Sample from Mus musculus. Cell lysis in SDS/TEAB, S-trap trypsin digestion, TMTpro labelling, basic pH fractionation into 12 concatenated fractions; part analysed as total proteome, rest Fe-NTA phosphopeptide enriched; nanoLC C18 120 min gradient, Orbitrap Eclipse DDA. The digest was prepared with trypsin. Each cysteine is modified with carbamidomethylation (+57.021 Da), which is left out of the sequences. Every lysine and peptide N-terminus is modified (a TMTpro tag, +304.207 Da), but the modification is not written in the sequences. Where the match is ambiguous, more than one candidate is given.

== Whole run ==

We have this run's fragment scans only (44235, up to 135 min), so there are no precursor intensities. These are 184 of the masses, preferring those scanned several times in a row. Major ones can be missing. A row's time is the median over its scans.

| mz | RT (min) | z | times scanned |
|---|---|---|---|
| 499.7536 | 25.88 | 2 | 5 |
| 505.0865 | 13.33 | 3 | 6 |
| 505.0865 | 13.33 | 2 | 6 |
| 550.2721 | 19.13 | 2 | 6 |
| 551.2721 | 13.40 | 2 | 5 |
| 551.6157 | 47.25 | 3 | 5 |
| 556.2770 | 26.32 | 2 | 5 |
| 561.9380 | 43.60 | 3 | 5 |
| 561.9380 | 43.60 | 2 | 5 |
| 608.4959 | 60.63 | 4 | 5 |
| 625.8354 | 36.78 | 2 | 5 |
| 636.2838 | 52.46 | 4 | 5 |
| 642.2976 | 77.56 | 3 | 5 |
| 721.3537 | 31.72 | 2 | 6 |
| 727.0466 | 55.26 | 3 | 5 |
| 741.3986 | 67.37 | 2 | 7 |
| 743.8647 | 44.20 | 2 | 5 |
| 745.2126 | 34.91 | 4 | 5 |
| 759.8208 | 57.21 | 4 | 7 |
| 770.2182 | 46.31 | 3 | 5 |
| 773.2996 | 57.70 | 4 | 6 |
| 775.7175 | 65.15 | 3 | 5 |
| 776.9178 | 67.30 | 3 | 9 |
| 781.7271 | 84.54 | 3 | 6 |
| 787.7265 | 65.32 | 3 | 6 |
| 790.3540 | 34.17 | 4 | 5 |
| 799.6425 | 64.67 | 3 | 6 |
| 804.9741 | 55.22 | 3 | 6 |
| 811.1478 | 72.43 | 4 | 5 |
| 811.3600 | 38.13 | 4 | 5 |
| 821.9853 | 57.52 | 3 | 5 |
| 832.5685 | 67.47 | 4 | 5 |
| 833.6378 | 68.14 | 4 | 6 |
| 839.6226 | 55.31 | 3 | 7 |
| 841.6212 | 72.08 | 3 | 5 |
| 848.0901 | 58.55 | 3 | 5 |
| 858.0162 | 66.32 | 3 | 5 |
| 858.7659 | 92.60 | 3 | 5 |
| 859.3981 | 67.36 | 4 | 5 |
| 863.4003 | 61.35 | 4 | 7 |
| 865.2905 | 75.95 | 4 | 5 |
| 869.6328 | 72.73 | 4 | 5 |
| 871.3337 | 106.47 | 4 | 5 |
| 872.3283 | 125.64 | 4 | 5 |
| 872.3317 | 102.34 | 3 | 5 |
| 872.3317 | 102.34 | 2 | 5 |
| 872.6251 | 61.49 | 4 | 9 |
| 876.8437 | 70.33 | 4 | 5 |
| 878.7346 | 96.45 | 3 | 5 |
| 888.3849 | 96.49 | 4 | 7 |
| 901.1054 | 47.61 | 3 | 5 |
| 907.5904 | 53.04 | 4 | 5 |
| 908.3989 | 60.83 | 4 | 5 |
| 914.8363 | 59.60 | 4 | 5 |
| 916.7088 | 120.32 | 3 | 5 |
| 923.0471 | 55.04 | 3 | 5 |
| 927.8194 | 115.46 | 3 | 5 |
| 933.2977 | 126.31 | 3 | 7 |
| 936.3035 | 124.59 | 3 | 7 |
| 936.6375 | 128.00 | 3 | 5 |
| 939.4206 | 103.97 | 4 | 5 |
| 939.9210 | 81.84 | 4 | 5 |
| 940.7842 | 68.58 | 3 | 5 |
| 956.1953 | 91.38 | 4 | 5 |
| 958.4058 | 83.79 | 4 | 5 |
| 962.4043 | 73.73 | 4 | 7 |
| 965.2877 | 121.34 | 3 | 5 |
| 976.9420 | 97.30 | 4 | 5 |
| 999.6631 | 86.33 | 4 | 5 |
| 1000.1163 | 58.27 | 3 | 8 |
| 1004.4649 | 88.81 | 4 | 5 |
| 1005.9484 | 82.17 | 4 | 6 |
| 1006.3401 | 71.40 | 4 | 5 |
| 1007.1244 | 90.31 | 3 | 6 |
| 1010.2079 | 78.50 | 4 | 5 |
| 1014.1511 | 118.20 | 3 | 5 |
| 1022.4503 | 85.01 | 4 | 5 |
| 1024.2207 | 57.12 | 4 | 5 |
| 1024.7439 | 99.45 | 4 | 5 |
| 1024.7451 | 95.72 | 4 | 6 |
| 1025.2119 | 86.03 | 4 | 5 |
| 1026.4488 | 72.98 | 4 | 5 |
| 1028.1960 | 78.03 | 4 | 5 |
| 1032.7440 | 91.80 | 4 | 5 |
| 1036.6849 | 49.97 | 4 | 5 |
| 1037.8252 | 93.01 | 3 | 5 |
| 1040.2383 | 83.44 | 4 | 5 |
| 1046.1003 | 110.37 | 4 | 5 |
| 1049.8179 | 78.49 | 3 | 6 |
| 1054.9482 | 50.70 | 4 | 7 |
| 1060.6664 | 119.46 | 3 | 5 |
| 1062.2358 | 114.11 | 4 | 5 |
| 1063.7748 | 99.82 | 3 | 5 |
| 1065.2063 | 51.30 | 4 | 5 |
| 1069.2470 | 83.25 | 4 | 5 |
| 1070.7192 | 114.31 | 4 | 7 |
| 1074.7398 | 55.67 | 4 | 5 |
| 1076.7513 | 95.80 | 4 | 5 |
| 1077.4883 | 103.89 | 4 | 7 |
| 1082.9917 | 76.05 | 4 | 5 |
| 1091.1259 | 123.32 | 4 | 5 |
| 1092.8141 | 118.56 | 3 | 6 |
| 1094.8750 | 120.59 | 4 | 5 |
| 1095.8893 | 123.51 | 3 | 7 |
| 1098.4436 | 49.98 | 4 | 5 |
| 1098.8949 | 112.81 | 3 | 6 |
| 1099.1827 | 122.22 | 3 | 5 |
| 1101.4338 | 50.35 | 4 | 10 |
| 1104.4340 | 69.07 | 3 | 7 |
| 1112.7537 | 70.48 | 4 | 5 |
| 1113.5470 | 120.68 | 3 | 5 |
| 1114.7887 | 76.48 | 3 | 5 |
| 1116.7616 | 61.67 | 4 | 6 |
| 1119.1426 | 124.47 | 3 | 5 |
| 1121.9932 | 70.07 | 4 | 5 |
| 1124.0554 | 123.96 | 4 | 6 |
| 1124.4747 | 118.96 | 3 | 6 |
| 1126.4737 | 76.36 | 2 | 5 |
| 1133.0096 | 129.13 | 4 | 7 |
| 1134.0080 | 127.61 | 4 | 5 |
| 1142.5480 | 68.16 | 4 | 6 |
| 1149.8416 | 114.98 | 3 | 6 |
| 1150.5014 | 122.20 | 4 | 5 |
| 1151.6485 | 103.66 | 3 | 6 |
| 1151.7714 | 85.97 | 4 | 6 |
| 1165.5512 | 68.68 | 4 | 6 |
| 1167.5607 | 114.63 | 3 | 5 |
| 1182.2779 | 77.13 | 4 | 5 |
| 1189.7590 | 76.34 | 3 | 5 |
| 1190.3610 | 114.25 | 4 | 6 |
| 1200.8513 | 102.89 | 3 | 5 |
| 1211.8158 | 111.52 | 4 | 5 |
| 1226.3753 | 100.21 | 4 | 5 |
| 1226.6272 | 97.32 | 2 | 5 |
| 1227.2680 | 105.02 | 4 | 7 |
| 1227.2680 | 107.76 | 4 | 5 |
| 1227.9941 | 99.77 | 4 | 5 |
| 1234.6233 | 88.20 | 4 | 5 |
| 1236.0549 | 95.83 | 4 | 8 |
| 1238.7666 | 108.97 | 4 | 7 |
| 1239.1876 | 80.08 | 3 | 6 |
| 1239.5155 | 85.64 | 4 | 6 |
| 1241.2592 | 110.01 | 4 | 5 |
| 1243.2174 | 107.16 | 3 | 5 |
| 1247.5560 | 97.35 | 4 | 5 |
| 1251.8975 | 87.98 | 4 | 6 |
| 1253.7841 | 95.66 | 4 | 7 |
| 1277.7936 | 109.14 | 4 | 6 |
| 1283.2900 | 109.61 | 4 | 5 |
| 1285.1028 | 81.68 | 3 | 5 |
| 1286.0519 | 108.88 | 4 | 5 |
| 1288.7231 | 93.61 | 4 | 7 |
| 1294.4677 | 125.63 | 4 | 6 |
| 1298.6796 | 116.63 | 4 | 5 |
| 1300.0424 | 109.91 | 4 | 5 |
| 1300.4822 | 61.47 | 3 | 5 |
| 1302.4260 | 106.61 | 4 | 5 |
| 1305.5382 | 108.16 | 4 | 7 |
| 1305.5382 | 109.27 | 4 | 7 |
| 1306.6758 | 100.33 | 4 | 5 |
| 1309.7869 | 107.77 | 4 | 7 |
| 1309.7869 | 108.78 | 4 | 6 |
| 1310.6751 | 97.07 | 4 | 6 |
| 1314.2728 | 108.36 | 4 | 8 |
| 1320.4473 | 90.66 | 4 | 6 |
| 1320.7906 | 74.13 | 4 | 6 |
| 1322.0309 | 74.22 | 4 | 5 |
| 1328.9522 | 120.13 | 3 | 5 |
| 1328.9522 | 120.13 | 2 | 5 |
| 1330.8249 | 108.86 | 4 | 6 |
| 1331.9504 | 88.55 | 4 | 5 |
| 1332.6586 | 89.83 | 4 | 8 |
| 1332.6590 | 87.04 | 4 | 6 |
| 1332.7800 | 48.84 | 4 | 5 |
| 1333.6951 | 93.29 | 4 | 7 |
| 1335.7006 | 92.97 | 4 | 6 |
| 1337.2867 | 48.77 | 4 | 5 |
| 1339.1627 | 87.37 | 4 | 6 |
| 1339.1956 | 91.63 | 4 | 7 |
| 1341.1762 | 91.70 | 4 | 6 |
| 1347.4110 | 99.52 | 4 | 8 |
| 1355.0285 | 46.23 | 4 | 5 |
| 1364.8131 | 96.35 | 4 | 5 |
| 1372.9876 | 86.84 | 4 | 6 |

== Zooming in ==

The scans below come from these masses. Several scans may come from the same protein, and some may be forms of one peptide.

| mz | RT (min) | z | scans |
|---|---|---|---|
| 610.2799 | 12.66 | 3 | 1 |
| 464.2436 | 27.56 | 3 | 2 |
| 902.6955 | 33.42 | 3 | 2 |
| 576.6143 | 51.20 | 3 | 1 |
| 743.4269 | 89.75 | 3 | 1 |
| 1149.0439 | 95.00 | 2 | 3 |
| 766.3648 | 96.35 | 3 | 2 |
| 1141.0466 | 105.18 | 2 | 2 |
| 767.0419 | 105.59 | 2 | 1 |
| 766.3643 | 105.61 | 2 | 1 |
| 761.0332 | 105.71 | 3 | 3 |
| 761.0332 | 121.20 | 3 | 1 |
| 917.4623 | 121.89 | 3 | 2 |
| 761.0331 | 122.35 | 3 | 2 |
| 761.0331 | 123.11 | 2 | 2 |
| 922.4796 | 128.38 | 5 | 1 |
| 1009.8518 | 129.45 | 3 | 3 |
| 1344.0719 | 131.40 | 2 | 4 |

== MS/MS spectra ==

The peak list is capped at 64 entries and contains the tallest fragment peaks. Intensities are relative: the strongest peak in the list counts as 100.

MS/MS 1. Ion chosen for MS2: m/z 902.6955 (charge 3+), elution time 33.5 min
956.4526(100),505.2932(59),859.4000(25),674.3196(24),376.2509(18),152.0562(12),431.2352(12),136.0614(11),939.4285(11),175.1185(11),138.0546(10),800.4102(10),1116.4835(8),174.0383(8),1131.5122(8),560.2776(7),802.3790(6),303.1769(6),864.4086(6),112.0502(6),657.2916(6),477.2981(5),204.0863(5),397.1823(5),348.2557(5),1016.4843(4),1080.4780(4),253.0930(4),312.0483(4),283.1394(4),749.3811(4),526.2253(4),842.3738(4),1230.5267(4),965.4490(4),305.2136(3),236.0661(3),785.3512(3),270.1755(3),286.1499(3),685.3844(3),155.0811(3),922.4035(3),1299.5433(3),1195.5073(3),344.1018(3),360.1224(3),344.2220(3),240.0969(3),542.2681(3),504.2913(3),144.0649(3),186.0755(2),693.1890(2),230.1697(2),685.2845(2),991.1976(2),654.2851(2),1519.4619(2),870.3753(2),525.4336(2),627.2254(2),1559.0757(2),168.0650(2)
Interpreted peaks: 175.12 (y1), 303.18 (y2), 431.24 (y3), 560.28 (y4), 674.32 (y5), 802.38 (y6), 859.40 (y7), 956.45 (y8), 1116.48 (y9), 1230.53 (y10), 376.25 (b1), 505.29 (b2), 749.38 (b4), 864.41 (b5), 965.45 (b6), 1080.48 (b7), 1195.51 (b8), 286.15 (y2-NH3), 542.27 (y4-H2O), 657.29 (y5-NH3), 785.35 (y6-NH3), 842.37 (y7-NH3), 939.43 (y8-NH3), 1299.54 (y11-H3PO4), 685.38 (b4-CH4SO), 800.41 (b5-CH4SO), 1016.48 (b7-CH4SO), 1131.51 (b8-CH4SO), 348.26 (a1), 477.30 (a2), 155.08 (int PG), 283.14 (int PGQ), 360.12 (int PM(ox)D), 397.18 (int PGQN), 526.23 (int PGQNE), 654.29 (int PGQNEQ), 305.21 (cleaved tag)
Sequences that fit: {"AEPM(ox)DTDDNS(ph)NCPGQNEQQR": "99%"}

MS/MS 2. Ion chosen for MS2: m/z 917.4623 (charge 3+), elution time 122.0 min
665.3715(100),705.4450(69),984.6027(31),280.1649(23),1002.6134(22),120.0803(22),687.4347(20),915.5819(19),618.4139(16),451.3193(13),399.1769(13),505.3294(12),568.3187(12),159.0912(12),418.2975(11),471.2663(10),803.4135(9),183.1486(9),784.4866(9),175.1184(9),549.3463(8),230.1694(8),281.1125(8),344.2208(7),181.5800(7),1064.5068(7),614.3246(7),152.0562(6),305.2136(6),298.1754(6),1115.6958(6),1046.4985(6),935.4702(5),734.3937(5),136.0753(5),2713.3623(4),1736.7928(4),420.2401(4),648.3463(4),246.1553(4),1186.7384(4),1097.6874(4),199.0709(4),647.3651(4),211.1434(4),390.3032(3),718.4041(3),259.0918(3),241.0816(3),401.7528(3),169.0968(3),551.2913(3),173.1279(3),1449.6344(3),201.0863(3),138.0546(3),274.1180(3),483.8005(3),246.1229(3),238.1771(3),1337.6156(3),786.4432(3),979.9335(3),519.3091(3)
Interpreted peaks: 175.12 (y1), 246.16 (y2), 471.27 (y4), 568.32 (y5), 665.37 (y6), 418.30 (b1), 505.33 (b2), 618.41 (b3), 705.45 (b4), 915.58 (b6), 1002.61 (b7), 1115.70 (b8), 1186.74 (b9), 551.29 (y5-NH3), 648.35 (y6-NH3), 734.39 (y7-H3PO4), 935.47 (y9-H3PO4), 1064.51 (y10-H3PO4), 1337.62 (y12-H3PO4), 687.43 (b4-H2O), 784.49 (b5-H2O), 984.60 (b7-H2O), 1097.69 (b8-H2O), 390.30 (a1), 183.15 (int PI-CO), 201.09 (int AE), 211.14 (int PI), 246.12 (int SW-CO), 274.12 (int SW), 280.16 (int LSP-H2O), 298.18 (int LSP), 159.09 (immonium W), 305.21 (cleaved tag)
Sequences that fit: {"LSLSPISLAESWENSS(ph)PPPQAR": "95%"}

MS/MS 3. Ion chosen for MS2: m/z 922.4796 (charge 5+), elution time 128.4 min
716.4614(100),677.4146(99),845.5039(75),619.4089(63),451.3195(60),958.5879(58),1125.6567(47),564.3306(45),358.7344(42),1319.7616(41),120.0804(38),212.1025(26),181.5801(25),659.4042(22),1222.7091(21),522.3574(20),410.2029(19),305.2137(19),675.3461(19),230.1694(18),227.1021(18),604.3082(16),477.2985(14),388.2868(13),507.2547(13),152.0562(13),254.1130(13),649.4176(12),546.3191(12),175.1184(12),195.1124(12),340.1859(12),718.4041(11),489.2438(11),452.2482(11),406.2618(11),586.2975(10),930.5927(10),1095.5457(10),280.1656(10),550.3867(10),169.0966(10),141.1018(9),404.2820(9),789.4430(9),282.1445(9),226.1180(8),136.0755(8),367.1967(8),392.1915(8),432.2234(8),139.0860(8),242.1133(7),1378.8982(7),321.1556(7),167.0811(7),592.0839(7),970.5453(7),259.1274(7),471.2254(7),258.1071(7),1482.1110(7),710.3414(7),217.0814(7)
Interpreted peaks: 451.32 (y1), 522.36 (y2), 619.41 (y3), 716.46 (y4), 358.73 (y4(2+)), 1125.66 (y8), 1222.71 (y9), 1319.76 (y10), 406.26 (b1), 477.30 (b2), 564.33 (b3), 677.41 (b4), 845.50 (b6), 958.59 (b7), 546.32 (b3-H2O), 659.40 (b4-H2O), 649.42 (a4), 930.59 (a7), 141.10 (int PA-CO), 169.10 (int PA), 195.11 (int PP), 212.10 (int PN), 226.12 (int QP), 227.10 (int PE), 282.14 (int PPS), 340.19 (int PEL), 410.20 (int PPSQ), 471.23 (int PFPE), 507.25 (int PPPSQ), 604.31 (int PPPPSQ), 120.08 (immonium F), 305.21 (cleaved tag)
Sequences that fit: {"TASLPAIPNPFPELTGAAPGS(ph)PPS(ph)VAPSSLPPPPSQPPAK": "20%", "TASLPAIPNPFPELTGAAPGS(ph)PPSVAPS(ph)SLPPPPSQPPAK": "20%", "TASLPAIPNPFPELTGAAPGS(ph)PPSVAPSS(ph)LPPPPSQPPAK": "15%", "TASLPAIPNPFPELT(ph)GAAPGS(ph)PPSVAPSSLPPPPSQPPAK": "10%"}

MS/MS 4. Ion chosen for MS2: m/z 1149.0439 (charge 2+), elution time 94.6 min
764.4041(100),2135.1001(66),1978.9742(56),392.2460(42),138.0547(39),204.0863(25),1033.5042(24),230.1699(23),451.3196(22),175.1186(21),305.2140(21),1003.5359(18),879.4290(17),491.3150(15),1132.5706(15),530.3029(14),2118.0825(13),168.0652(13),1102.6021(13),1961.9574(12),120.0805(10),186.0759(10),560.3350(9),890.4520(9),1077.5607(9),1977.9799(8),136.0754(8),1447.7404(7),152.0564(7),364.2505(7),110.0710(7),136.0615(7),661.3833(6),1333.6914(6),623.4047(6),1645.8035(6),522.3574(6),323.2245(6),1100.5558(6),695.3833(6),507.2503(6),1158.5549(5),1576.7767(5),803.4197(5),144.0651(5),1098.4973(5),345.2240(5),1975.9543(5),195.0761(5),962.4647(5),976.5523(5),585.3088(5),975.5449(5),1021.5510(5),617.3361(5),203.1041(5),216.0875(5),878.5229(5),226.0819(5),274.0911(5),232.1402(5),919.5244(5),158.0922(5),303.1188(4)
Interpreted peaks: 175.12 (y1), 232.14 (y2), 345.22 (y3), 530.30 (y5), 617.34 (y6), 764.40 (y7), 879.43 (y8), 392.25 (b1), 491.32 (b2), 158.09 (y1-NH3), 962.46 (y9-CH4SO), 1033.50 (y10-CH4SO), 1132.57 (y11-CH4SO), 560.34 (b3-H3PO4), 803.42 (b5-H3PO4), 890.45 (b6-H3PO4), 1003.54 (b7-H3PO4), 1102.60 (b8-H3PO4), 364.25 (a1), 120.08 (immonium F), 305.21 (cleaved tag)
Sequences that fit: {"SVS(ph)ENSLVAM(ox)DFSGQIGR": "95%", "SVSENS(ph)LVAM(ox)DFSGQIGR": "5%"}

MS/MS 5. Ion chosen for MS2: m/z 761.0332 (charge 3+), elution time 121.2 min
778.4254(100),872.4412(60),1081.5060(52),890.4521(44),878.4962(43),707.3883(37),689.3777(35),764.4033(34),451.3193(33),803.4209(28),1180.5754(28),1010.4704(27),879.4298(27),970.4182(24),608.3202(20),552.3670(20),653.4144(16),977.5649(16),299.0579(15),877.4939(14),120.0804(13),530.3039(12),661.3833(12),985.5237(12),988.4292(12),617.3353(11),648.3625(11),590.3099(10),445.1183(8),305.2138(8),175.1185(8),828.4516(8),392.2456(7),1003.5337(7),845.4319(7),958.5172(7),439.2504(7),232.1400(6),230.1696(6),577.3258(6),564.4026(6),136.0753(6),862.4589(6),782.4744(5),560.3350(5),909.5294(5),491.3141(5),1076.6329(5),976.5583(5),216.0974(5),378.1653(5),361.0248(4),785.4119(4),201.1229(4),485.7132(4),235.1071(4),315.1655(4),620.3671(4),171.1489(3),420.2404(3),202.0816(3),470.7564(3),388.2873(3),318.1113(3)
Relative to scan 4, this peptide measures about 16.00 Da lighter. The peaks in common include scan 4's b1, b2, y1, y2, y5, y6, y7 and y8.
Interpreted peaks: 175.12 (y1), 232.14 (y2), 530.30 (y5), 617.34 (y6), 764.40 (y7), 879.43 (y8), 1010.47 (y9), 1081.51 (y10), 1180.58 (y11), 392.25 (b1), 491.31 (b2), 988.43 (b6), 560.34 (b3-H3PO4), 689.38 (b4-H3PO4), 803.42 (b5-H3PO4), 890.45 (b6-H3PO4), 970.42 (b6-H2O), 1003.53 (b7-H3PO4), 201.12 (int SL), 202.08 (int NS), 235.11 (int FS), 315.17 (int NSL), 318.11 (int AMD), 120.08 (immonium F), 305.21 (cleaved tag)
Sequences that fit: {"SVS(ph)ENSLVAMDFSGQIGR": "85%", "SVSENS(ph)LVAMDFSGQIGR": "10%"}

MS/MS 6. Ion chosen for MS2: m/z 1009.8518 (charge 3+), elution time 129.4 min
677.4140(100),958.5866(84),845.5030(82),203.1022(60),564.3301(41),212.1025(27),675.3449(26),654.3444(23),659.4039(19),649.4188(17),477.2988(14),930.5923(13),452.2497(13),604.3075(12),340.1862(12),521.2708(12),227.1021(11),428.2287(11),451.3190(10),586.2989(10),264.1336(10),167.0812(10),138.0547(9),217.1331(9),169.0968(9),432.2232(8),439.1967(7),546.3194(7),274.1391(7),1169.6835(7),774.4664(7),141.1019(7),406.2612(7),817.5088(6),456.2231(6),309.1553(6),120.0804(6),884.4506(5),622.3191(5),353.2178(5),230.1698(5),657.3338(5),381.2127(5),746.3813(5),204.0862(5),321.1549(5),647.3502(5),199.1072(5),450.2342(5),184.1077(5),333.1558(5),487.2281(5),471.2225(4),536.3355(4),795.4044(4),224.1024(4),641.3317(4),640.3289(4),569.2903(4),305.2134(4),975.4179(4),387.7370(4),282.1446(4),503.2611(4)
Interpreted peaks: 203.10 (y2), 274.14 (y3), 654.34 (y7), 975.42 (y10), 406.26 (b1), 477.30 (b2), 564.33 (b3), 677.41 (b4), 774.47 (b5), 845.50 (b6), 958.59 (b7), 1169.68 (b9), 546.32 (b3-H2O), 659.40 (b4-H2O), 536.34 (a3), 649.42 (a4), 817.51 (a6), 930.59 (a7), 141.10 (int PA-CO), 169.10 (int PA), 184.11 (int PN-CO), 199.11 (int PE-CO), 212.10 (int PN), 227.10 (int PE), 264.13 (int PPS-H2O), 282.14 (int PPS), 309.16 (int PNP), 340.19 (int PEL), 381.21 (int PPSV), 452.25 (int PPSVA), 456.22 (int PNPF), 471.22 (int PFPE), 569.29 (int PELTGA), 120.08 (immonium F), 305.21 (cleaved tag)
Sequences that fit: {"TASLPAIPNPFPELTGAAPGS(ph)PPSVAPS": "90%"}

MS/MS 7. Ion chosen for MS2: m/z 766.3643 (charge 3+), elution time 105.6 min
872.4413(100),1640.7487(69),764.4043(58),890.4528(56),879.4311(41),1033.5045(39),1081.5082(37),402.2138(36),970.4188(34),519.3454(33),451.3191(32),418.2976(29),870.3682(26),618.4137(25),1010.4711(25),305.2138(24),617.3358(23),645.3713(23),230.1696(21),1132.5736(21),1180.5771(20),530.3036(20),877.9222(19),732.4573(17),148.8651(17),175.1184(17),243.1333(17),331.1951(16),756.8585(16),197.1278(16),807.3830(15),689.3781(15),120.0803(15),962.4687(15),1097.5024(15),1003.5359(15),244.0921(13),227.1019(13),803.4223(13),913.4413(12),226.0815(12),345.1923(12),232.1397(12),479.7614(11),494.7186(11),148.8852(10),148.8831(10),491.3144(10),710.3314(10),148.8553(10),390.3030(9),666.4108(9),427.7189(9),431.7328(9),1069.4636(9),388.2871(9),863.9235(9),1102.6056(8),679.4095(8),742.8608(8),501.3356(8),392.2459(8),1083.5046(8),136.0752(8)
Same neutral mass as scan 4, in a different charge state, but 11 min later. Shared peaks include scan 4's b1, b2, y1, y2, y5, y6, y7 and y8.
Interpreted peaks: 175.12 (y1), 232.14 (y2), 530.30 (y5), 617.34 (y6), 764.40 (y7), 879.43 (y8), 1097.50 (y10), 392.25 (b1), 491.31 (b2), 962.47 (y9-CH4SO), 1033.50 (y10-CH4SO), 1132.57 (y11-CH4SO), 689.38 (b4-H3PO4), 803.42 (b5-H3PO4), 890.45 (b6-H3PO4), 970.42 (b6-H2O), 1003.54 (b7-H3PO4), 1083.50 (b7-H2O), 1102.61 (b8-H3PO4), 120.08 (immonium F), 305.21 (cleaved tag)
Sequences that fit: {"SVS(ph)ENSLVAM(ox)DFSGQIGR": "99%"}

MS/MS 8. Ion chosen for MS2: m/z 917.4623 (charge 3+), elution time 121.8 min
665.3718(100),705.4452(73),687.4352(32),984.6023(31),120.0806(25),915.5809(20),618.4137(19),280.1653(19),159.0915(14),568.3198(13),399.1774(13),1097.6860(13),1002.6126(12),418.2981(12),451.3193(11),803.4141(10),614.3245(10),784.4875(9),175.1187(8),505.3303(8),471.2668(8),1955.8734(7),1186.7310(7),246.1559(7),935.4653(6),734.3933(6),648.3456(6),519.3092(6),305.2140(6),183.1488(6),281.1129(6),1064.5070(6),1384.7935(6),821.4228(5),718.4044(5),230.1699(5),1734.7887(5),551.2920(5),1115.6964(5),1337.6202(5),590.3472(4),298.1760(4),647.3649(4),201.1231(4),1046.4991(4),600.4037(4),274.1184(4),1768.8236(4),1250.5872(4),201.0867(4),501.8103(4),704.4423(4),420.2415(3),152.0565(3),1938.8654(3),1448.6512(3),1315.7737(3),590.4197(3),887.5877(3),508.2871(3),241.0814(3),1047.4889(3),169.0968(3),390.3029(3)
The same precursor as scan 2 and at about the same time. Recurring here: scan 2's b7, b8, b9, y1, y2, y4, y5 and y6.
Interpreted peaks: 175.12 (y1), 246.16 (y2), 471.27 (y4), 568.32 (y5), 665.37 (y6), 418.30 (b1), 505.33 (b2), 618.41 (b3), 705.45 (b4), 915.58 (b6), 1002.61 (b7), 1115.70 (b8), 1186.73 (b9), 1315.77 (b10), 551.29 (y5-NH3), 648.35 (y6-NH3), 734.39 (y7-H3PO4), 821.42 (y8-H3PO4), 935.47 (y9-H3PO4), 1064.51 (y10-H3PO4), 1250.59 (y11-H3PO4), 1337.62 (y12-H3PO4), 600.40 (b3-H2O), 687.44 (b4-H2O), 784.49 (b5-H2O), 984.60 (b7-H2O), 1097.69 (b8-H2O), 1384.79 (b11-H2O), 390.30 (a1), 590.42 (a3), 887.59 (a6), 201.09 (int AE), 201.12 (int SL), 274.12 (int SW), 280.17 (int LSP-H2O), 298.18 (int LSP), 159.09 (immonium W), 305.21 (cleaved tag)
Sequences that fit: {"LSLSPISLAESWENSS(ph)PPPQAR": "95%"}

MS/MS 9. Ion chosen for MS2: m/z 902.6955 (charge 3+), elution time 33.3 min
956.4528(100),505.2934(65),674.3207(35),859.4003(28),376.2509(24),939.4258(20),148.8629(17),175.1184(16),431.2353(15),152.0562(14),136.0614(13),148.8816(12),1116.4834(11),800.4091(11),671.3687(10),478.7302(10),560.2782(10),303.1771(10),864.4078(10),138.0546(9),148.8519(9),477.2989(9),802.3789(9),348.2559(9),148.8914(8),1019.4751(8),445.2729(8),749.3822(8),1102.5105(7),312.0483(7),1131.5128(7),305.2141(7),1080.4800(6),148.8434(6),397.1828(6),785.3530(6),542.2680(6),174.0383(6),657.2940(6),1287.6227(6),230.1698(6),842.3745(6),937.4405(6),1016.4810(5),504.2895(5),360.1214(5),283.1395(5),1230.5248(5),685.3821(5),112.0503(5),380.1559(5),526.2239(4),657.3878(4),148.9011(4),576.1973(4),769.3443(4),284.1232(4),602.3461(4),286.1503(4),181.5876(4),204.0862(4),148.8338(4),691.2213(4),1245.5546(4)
The same precursor as scan 1 and at about the same time. Recurring here: scan 1's y3, y4, y5, y6, y7, y8, y9 and y10.
Interpreted peaks: 175.12 (y1), 303.18 (y2), 431.24 (y3), 560.28 (y4), 674.32 (y5), 802.38 (y6), 859.40 (y7), 956.45 (y8), 478.73 (y8(2+)), 1116.48 (y9), 1230.52 (y10), 376.25 (b1), 505.29 (b2), 602.35 (b3), 749.38 (b4), 864.41 (b5), 1080.48 (b7), 286.15 (y2-NH3), 542.27 (y4-H2O), 657.29 (y5-NH3), 785.35 (y6-NH3), 842.37 (y7-NH3), 939.43 (y8-NH3), 685.38 (b4-CH4SO), 800.41 (b5-CH4SO), 1016.48 (b7-CH4SO), 1131.51 (b8-CH4SO), 1245.55 (b9-CH4SO), 348.26 (a1), 477.30 (a2), 283.14 (int PGQ), 360.12 (int PM(ox)D), 397.18 (int PGQN), 526.22 (int PGQNE), 576.20 (int PM(ox)DTD), 691.22 (int PM(ox)DTDD), 305.21 (cleaved tag)
Sequences that fit: {"AEPM(ox)DTDDNS(ph)NCPGQNEQQR": "95%"}

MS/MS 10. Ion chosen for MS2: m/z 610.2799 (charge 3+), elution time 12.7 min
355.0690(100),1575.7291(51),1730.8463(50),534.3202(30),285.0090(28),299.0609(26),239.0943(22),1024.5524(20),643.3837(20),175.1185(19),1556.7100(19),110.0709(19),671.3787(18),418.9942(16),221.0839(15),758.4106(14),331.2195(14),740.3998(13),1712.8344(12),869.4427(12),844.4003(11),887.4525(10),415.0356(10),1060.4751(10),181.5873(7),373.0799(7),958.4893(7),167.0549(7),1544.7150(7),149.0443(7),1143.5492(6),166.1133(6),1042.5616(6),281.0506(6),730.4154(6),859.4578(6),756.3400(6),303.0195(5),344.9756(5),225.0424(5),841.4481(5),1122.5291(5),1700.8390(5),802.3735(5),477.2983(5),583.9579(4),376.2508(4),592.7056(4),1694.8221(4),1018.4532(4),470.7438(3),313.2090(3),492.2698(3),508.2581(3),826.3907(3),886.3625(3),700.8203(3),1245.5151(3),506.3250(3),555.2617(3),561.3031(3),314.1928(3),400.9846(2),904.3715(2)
Interpreted peaks: 175.12 (y1), 331.22 (y2), 166.11 (y2(2+)), 376.25 (b1), 477.30 (b2), 534.32 (b3), 671.38 (b4), 758.41 (b5), 887.45 (b6), 958.49 (b7), 508.26 (b8(2+)), 313.21 (y2-H2O), 314.19 (y2-NH3), 844.40 (y9-H3PO4), 1060.48 (y11-H3PO4), 740.40 (b5-H2O), 869.44 (b6-H2O), 470.74 (b7-H2O(2+)), 700.82 (b13-H3PO4(2+)), 506.33 (a3), 643.38 (a4), 730.42 (a5), 859.46 (a6), 110.07 (immonium H)
Sequences that fit: {"ATGHSEAGSGS(ph)GDRR": "55%", "ATGHSEAGS(ph)GSGDRR": "40%"}

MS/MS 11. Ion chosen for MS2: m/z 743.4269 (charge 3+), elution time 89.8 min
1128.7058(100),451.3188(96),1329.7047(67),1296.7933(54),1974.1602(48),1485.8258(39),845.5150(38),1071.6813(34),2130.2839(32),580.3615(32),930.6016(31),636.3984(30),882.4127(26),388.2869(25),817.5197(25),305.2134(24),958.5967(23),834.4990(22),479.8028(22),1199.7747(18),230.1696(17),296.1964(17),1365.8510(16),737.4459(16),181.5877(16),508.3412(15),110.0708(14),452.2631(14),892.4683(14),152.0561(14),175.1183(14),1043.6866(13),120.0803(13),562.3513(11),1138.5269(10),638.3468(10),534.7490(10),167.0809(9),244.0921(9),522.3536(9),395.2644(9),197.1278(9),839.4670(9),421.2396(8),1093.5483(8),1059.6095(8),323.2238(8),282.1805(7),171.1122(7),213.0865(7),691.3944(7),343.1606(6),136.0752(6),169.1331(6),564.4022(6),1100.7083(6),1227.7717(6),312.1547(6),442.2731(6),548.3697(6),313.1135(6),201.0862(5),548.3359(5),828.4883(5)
Interpreted peaks: 451.32 (y1), 636.40 (y3), 737.45 (y4), 834.50 (y5), 845.52 (b5), 958.60 (b6), 479.80 (b6(2+)), 1071.68 (b7), 1128.71 (b8), 1227.77 (b9), 548.34 (y2-NH3), 452.26 (y6-H3PO4(2+)), 1059.61 (y8-H3PO4), 828.49 (b5-NH3), 1296.79 (b10-H3PO4), 817.52 (a5), 930.60 (a6), 1043.69 (a7), 1100.71 (a8), 1199.77 (a9), 305.21 (cleaved tag)
Sequences that fit: {"REAALILGVS(ph)PTANK": "99%"}

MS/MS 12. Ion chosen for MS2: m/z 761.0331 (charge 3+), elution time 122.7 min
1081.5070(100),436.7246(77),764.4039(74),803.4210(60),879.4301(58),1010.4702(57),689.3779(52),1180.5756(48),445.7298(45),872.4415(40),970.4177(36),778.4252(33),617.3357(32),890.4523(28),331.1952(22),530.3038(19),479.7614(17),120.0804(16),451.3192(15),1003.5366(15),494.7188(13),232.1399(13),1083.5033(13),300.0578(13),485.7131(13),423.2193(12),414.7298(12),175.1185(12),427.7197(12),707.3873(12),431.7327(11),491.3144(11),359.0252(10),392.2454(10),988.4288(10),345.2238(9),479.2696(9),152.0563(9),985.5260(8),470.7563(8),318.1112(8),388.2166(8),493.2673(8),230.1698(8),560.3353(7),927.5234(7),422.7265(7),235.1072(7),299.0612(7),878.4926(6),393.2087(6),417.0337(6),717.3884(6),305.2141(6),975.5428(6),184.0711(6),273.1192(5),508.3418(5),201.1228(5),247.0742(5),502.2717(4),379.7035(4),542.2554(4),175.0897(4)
The same precursor as scan 5, but 2 min later. The peaks in common include that scan's y2, y5, y6, y7, y8, y9, y10 and y11.
Interpreted peaks: 175.12 (y1), 232.14 (y2), 345.22 (y3), 530.30 (y5), 617.34 (y6), 764.40 (y7), 879.43 (y8), 1010.47 (y9), 1081.51 (y10), 1180.58 (y11), 392.25 (b1), 491.31 (b2), 988.43 (b6), 560.34 (b3-H3PO4), 689.38 (b4-H3PO4), 803.42 (b5-H3PO4), 890.45 (b6-H3PO4), 970.42 (b6-H2O), 1003.54 (b7-H3PO4), 1083.50 (b7-H2O), 201.12 (int SL), 235.11 (int FS), 247.07 (int MD), 273.12 (int SGQ), 318.11 (int AMD), 120.08 (immonium F), 305.21 (cleaved tag)
Sequences that fit: {"SVS(ph)ENSLVAMDFSGQIGR": "99%"}

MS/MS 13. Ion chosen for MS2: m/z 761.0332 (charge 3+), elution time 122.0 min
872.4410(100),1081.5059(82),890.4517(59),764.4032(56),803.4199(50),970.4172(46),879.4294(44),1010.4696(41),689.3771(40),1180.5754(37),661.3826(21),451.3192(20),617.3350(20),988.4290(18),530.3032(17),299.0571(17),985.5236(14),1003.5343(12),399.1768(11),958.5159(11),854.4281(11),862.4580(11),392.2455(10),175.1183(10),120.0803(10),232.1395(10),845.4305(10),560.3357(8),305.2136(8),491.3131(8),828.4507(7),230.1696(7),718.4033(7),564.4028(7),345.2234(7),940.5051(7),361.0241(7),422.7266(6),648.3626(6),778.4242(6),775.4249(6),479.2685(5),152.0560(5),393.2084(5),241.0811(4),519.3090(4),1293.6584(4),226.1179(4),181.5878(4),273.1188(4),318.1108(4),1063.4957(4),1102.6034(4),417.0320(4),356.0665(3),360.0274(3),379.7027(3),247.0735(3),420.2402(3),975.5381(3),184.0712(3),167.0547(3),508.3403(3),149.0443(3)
Same precursor as scan 5. Recurring here: that scan's y2, y5, y6, y7, y8, y9, y10 and y11.
Interpreted peaks: 175.12 (y1), 232.14 (y2), 345.22 (y3), 530.30 (y5), 617.34 (y6), 764.40 (y7), 879.43 (y8), 1010.47 (y9), 1081.51 (y10), 1180.58 (y11), 1293.66 (y12), 392.25 (b1), 491.31 (b2), 988.43 (b6), 1063.50 (y10-H2O), 560.34 (b3-H3PO4), 689.38 (b4-H3PO4), 803.42 (b5-H3PO4), 890.45 (b6-H3PO4), 970.42 (b6-H2O), 1003.53 (b7-H3PO4), 1102.60 (b8-H3PO4), 247.07 (int MD), 273.12 (int SGQ), 318.11 (int AMD), 120.08 (immonium F), 305.21 (cleaved tag)
Sequences that fit: {"SVS(ph)ENSLVAMDFSGQIGR": "99%"}

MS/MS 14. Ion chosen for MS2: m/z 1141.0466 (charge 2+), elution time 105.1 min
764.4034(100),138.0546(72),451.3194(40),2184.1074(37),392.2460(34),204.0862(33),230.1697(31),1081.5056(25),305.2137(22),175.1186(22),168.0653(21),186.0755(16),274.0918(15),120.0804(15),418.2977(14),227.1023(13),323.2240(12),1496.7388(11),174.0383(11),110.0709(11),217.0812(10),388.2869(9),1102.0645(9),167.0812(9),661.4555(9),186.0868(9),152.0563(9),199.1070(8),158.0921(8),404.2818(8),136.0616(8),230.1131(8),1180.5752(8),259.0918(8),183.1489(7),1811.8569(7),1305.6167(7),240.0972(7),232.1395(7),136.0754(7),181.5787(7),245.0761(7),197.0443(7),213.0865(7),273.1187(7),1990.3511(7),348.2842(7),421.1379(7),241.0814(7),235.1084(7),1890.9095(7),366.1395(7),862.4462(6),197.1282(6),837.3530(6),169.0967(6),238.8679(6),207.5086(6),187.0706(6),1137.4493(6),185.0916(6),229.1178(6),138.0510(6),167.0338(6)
The same neutral mass as scan 5, in a different charge state, but 16 min earlier. Recurring here: that scan's b1, y1, y2, y7, y10 and y11.
Interpreted peaks: 175.12 (y1), 232.14 (y2), 764.40 (y7), 1081.51 (y10), 1180.58 (y11), 392.25 (b1), 158.09 (y1-NH3), 273.12 (int SGQ), 120.08 (immonium F), 305.21 (cleaved tag)
Sequences that fit: {"SVS(ph)ENSLVAMDFSGQIGR": "55%", "SVSENS(ph)LVAMDFSGQIGR": "35%"}

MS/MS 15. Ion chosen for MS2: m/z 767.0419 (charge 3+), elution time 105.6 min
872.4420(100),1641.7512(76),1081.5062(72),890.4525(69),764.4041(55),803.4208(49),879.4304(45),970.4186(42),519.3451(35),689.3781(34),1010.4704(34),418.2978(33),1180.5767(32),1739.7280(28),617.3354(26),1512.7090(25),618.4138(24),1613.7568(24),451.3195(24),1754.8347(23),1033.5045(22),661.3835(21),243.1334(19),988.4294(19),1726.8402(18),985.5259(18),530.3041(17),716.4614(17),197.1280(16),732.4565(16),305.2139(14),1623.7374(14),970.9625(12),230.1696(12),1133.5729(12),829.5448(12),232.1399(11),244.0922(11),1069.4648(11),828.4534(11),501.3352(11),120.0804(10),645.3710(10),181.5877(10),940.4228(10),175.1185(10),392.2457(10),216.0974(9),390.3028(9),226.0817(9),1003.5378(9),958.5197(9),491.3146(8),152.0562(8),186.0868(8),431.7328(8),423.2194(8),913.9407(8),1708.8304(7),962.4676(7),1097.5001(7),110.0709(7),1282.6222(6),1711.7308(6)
Interpreted peaks: 175.12 (y1), 232.14 (y2), 530.30 (y5), 617.34 (y6), 764.40 (y7), 879.43 (y8), 1097.50 (y10), 392.25 (b1), 491.31 (b2), 988.43 (b6), 962.47 (y9-CH4SO), 1033.50 (y10-CH4SO), 689.38 (b4-H3PO4), 803.42 (b5-H3PO4), 890.45 (b6-H3PO4), 970.42 (b6-H2O), 1003.54 (b7-H3PO4), 120.08 (immonium F), 305.21 (cleaved tag)
Sequences that fit: {"SVS(ph)ENSLVAM(ox)DFSGQIGR at M+2": "90%"}

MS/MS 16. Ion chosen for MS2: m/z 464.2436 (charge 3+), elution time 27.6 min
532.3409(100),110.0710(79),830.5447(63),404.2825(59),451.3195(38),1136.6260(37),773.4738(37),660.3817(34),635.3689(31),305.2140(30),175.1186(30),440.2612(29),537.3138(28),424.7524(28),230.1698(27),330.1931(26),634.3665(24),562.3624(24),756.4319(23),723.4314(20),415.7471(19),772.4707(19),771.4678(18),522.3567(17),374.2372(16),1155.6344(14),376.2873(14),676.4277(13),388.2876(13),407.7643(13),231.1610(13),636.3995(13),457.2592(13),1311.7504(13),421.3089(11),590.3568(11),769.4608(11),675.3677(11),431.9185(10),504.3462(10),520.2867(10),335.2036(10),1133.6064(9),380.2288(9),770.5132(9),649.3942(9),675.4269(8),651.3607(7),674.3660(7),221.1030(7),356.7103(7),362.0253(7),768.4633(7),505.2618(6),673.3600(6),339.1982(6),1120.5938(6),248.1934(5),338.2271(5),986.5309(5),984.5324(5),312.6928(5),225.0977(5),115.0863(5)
Interpreted peaks: 175.12 (y1), 440.26 (y4), 537.31 (y5), 634.37 (y6), 231.16 (b1(2+)), 590.36 (b2), 520.29 (y5-NH3), 330.19 (b3-H3PO4(2+)), 756.43 (b4-H3PO4), 562.36 (a2), 305.21 (cleaved tag)
Sequences that fit: {"RES(ph)PPPPAR": "99%"}

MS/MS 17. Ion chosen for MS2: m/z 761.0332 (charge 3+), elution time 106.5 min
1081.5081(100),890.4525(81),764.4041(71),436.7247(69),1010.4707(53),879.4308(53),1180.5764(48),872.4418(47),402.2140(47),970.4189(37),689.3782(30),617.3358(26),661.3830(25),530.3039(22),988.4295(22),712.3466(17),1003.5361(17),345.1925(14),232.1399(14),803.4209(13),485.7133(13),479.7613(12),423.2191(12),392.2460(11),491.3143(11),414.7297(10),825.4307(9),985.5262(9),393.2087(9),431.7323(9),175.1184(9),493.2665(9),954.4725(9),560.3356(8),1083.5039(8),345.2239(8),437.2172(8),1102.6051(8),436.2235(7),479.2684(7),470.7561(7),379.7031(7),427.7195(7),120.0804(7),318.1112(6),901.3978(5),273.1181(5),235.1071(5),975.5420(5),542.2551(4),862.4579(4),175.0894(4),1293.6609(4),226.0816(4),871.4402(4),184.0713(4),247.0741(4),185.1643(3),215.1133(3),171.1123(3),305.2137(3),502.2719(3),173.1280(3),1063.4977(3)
Same precursor as scan 5, but 15 min earlier. Recurring here: that scan's y2, y5, y6, y7, y8, y9, y10 and y11.
Interpreted peaks: 175.12 (y1), 232.14 (y2), 345.22 (y3), 530.30 (y5), 617.34 (y6), 764.40 (y7), 879.43 (y8), 1010.47 (y9), 1081.51 (y10), 1180.58 (y11), 1293.66 (y12), 392.25 (b1), 491.31 (b2), 901.40 (b5), 988.43 (b6), 215.11 (y2-NH3), 1063.50 (y10-H2O), 560.34 (b3-H3PO4), 689.38 (b4-H3PO4), 803.42 (b5-H3PO4), 890.45 (b6-H3PO4), 970.42 (b6-H2O), 1003.54 (b7-H3PO4), 1083.50 (b7-H2O), 1102.61 (b8-H3PO4), 171.11 (int VA), 235.11 (int FS), 247.07 (int MD), 273.12 (int SGQ), 318.11 (int AMD), 120.08 (immonium F), 305.21 (cleaved tag)
Sequences that fit: {"SVS(ph)ENSLVAMDFSGQIGR": "99%"}

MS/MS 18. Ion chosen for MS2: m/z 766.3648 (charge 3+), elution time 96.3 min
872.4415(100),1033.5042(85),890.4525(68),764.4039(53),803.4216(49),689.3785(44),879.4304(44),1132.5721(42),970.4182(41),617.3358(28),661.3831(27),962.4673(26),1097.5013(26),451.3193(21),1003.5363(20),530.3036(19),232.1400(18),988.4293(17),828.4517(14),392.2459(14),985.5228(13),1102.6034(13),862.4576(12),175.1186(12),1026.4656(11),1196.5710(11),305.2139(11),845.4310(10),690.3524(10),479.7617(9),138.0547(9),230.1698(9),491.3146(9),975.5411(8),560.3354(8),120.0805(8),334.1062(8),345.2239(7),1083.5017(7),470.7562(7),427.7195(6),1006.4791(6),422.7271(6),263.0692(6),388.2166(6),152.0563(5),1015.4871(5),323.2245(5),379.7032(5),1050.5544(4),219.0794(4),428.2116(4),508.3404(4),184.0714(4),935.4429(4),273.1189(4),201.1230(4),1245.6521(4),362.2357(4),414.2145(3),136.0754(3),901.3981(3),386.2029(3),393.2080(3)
Same neutral mass as scan 4, at another charge, but 2 min later. Recurring here: scan 4's b2, y1, y2, y3, y5, y6, y7 and y8.
Interpreted peaks: 175.12 (y1), 232.14 (y2), 345.22 (y3), 530.30 (y5), 617.34 (y6), 764.40 (y7), 879.43 (y8), 1026.47 (y9), 1097.50 (y10), 1196.57 (y11), 392.25 (b1), 491.31 (b2), 901.40 (b5), 988.43 (b6), 962.47 (y9-CH4SO), 1033.50 (y10-CH4SO), 1132.57 (y11-CH4SO), 1245.65 (y12-CH4SO), 560.34 (b3-H3PO4), 689.38 (b4-H3PO4), 803.42 (b5-H3PO4), 890.45 (b6-H3PO4), 970.42 (b6-H2O), 1003.54 (b7-H3PO4), 1083.50 (b7-H2O), 1102.60 (b8-H3PO4), 201.12 (int SL), 219.08 (int AM(ox)), 263.07 (int M(ox)D), 273.12 (int SGQ), 334.11 (int AM(ox)D), 386.20 (int SGQI), 120.08 (immonium F), 305.21 (cleaved tag)
Sequences that fit: {"SVS(ph)ENSLVAM(ox)DFSGQIGR": "99%"}

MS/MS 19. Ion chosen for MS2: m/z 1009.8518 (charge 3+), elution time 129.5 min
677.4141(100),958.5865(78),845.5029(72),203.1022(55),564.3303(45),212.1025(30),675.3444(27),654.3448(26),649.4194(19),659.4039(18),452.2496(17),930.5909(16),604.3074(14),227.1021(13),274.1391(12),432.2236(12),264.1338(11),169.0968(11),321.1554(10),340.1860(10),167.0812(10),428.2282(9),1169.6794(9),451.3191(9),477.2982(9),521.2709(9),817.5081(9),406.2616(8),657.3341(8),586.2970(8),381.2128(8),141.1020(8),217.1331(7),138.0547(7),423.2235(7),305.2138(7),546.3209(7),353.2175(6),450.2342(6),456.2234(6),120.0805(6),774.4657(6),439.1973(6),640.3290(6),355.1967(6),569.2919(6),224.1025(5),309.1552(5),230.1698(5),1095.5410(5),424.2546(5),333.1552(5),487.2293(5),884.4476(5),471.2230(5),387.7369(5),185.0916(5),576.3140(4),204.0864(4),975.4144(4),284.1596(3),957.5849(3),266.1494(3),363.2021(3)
Same precursor as scan 6 and at about the same time. Recurring here: that scan's b5, b6, b7, b9, y2, y3, y7 and y10.
Interpreted peaks: 203.10 (y2), 274.14 (y3), 654.34 (y7), 975.41 (y10), 406.26 (b1), 477.30 (b2), 564.33 (b3), 677.41 (b4), 774.47 (b5), 845.50 (b6), 958.59 (b7), 1169.68 (b9), 185.09 (y2-H2O), 355.20 (y4-H2O), 546.32 (b3-H2O), 659.40 (b4-H2O), 649.42 (a4), 817.51 (a6), 930.59 (a7), 141.10 (int PA-CO), 169.10 (int PA), 212.10 (int PN), 227.10 (int PE), 266.15 (int PSV-H2O), 284.16 (int PSV), 309.16 (int PNP), 340.19 (int PEL), 381.21 (int PPSV), 452.25 (int PPSVA), 456.22 (int PNPF), 471.22 (int PFPE), 569.29 (int PELTGA), 120.08 (immonium F), 305.21 (cleaved tag)
Sequences that fit: {"TASLPAIPNPFPELTGAAPGS(ph)PPSVAPS": "90%"}

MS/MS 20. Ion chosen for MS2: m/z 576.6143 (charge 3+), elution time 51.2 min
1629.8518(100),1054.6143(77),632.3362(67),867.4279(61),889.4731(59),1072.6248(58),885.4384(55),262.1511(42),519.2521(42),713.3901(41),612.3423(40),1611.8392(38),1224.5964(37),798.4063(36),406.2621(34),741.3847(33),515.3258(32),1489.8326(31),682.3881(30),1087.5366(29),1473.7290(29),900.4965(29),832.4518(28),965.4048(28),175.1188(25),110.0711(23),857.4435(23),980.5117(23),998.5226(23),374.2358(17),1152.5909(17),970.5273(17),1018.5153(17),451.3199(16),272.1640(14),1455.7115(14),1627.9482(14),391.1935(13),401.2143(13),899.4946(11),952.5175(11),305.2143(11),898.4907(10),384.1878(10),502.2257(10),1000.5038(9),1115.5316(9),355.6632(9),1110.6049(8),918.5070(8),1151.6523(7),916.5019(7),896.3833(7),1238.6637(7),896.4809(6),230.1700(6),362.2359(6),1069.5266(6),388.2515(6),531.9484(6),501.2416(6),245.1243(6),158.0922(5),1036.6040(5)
Interpreted peaks: 175.12 (y1), 262.15 (y2), 391.19 (y3), 519.25 (y4), 632.34 (y5), 832.45 (y7), 889.47 (y8), 1018.52 (y9), 406.26 (b1), 272.16 (b2(2+)), 355.66 (b3(2+)), 896.38 (b5), 158.09 (y1-NH3), 245.12 (y2-NH3), 501.24 (y4-H2O), 502.23 (y4-NH3), 1000.50 (y9-H2O), 1087.54 (y10-H3PO4), 1224.60 (y11-H3PO4), 612.34 (b3-H3PO4), 741.38 (b4-H3PO4), 798.41 (b5-H3PO4), 885.44 (b6-H3PO4), 965.40 (b6-H2O), 998.52 (b7-H3PO4), 515.33 (a2), 110.07 (immonium H), 305.21 (cleaved tag)
Sequences that fit: {"THS(ph)EGSLLQESR": "99%"}

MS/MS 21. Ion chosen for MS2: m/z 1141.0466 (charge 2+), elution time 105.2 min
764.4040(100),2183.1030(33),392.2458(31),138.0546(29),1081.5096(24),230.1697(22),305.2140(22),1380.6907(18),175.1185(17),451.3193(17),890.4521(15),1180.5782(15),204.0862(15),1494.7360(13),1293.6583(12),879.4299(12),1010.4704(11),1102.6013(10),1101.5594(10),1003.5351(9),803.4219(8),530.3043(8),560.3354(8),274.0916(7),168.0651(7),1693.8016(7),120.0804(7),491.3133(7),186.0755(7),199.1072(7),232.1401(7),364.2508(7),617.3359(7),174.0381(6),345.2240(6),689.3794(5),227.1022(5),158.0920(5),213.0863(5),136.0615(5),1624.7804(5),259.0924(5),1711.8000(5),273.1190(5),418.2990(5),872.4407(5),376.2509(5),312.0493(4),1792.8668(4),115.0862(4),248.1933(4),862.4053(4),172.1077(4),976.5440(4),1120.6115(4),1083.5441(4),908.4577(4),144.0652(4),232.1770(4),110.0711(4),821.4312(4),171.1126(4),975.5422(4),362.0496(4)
The same neutral mass as scan 5, at another charge, but 16 min earlier. Recurring here: that scan's y2, y5, y6, y7, y8, y9, y10 and y11.
Interpreted peaks: 175.12 (y1), 232.14 (y2), 345.22 (y3), 530.30 (y5), 617.34 (y6), 764.40 (y7), 879.43 (y8), 1010.47 (y9), 1081.51 (y10), 1180.58 (y11), 1293.66 (y12), 1380.69 (y13), 1494.74 (y14), 392.25 (b1), 491.31 (b2), 158.09 (y1-NH3), 862.41 (y8-NH3), 560.34 (b3-H3PO4), 689.38 (b4-H3PO4), 803.42 (b5-H3PO4), 890.45 (b6-H3PO4), 1003.54 (b7-H3PO4), 1102.60 (b8-H3PO4), 364.25 (a1), 171.11 (int VA), 273.12 (int SGQ), 120.08 (immonium F), 305.21 (cleaved tag)
Sequences that fit: {"SVS(ph)ENSLVAMDFSGQIGR": "99%"}

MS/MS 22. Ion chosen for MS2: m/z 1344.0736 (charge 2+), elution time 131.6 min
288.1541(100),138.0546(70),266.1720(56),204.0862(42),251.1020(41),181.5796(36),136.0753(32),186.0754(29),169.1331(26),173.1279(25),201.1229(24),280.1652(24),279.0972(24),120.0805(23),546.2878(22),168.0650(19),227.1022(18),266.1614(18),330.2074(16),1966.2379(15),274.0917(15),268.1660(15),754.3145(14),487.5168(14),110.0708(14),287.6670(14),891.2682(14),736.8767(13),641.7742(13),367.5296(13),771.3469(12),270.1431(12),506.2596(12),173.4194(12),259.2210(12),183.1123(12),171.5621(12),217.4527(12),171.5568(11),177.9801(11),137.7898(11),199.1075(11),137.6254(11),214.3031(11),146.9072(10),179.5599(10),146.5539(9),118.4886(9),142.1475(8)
Interpreted peaks: none
Sequences that fit: none found

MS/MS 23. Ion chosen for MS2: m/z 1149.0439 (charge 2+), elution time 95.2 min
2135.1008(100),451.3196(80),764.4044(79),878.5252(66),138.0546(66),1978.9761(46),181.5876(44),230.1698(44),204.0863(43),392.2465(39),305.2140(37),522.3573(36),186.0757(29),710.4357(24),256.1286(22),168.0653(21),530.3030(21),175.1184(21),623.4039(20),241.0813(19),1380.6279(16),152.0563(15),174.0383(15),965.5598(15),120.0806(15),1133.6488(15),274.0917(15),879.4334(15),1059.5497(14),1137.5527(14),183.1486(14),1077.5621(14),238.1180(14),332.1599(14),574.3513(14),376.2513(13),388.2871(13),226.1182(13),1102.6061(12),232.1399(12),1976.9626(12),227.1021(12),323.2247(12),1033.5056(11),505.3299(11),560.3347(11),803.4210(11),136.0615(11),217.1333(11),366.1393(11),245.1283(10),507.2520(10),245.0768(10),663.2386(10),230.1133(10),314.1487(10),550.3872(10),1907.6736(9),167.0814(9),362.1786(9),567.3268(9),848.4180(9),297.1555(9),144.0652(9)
Same precursor as scan 4. Shared peaks include scan 4's b1, y1, y2, y5, y7 and y8.
Interpreted peaks: 175.12 (y1), 232.14 (y2), 530.30 (y5), 764.40 (y7), 879.43 (y8), 392.25 (b1), 1033.51 (y10-CH4SO), 560.33 (b3-H3PO4), 803.42 (b5-H3PO4), 1102.61 (b8-H3PO4), 120.08 (immonium F), 305.21 (cleaved tag)
Sequences that fit: {"SVS(ph)ENSLVAM(ox)DFSGQIGR": "95%"}

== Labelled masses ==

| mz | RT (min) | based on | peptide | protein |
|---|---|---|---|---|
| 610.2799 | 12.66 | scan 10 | ATGHSEAGSGS(ph)GDRR (site uncertain) | Pak4 |
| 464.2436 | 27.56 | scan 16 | RES(ph)PPPPAR | Pak4 |
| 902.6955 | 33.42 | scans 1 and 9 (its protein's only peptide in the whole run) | AEPM(ox)DTDDNS(ph)NCPGQNEQQR | Med7 (rests on one peptide) |
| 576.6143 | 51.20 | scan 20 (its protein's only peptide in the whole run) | THS(ph)EGSLLQESR | Rgs3 (rests on one peptide) |
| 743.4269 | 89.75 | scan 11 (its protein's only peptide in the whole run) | REAALILGVS(ph)PTANK | Dnajc19 (rests on one peptide) |
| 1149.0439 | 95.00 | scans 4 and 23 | SVS(ph)ENSLVAM(ox)DFSGQIGR | Grb10 |
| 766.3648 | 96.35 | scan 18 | SVS(ph)ENSLVAM(ox)DFSGQIGR | Grb10 |
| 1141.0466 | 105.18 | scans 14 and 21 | SVS(ph)ENSLVAMDFSGQIGR | Grb10 |
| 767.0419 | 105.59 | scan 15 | SVS(ph)ENSLVAM(ox)DFSGQIGR at M+2 | Grb10 |
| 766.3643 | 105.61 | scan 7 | SVS(ph)ENSLVAM(ox)DFSGQIGR | Grb10 |
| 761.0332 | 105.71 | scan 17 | SVS(ph)ENSLVAMDFSGQIGR | Grb10 |
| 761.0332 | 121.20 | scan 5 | SVS(ph)ENSLVAMDFSGQIGR (site uncertain) | Grb10 |
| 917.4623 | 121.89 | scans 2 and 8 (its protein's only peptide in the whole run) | LSLSPISLAESWENSS(ph)PPPQAR | Predicted gene 7694 (J3QNH8) (rests on one peptide) |
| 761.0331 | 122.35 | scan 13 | SVS(ph)ENSLVAMDFSGQIGR | Grb10 |
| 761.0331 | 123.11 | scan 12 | SVS(ph)ENSLVAMDFSGQIGR | Grb10 |
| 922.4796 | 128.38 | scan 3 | TASLPAIPNPFPELTGAAPGS(ph)PPS(ph)VAPSSLPPPPSQPPAK (only a guess) | Grb10, if the peptide is right |
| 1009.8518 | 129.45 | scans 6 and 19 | TASLPAIPNPFPELTGAAPGS(ph)PPSVAPS | Grb10 |
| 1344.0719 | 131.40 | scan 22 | not assigned | - |

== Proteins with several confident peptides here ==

- Scans 4, 5, 6, 7, 12, 13, 14, 15, 17, 18, 19, 21 and 23: 2 peptides of Growth factor receptor-bound protein 10 (Grb10, Q60760). These scans cover residues 76-103 and 453-470 of its 621 residues. Scan 3 may belong here too.
- Scans 10 and 16: 2 peptides of Serine/threonine-protein kinase PAK 4 (Pak4, Q8BTW9). These scans cover residues 102-110 and 138-152 of its 593 residues.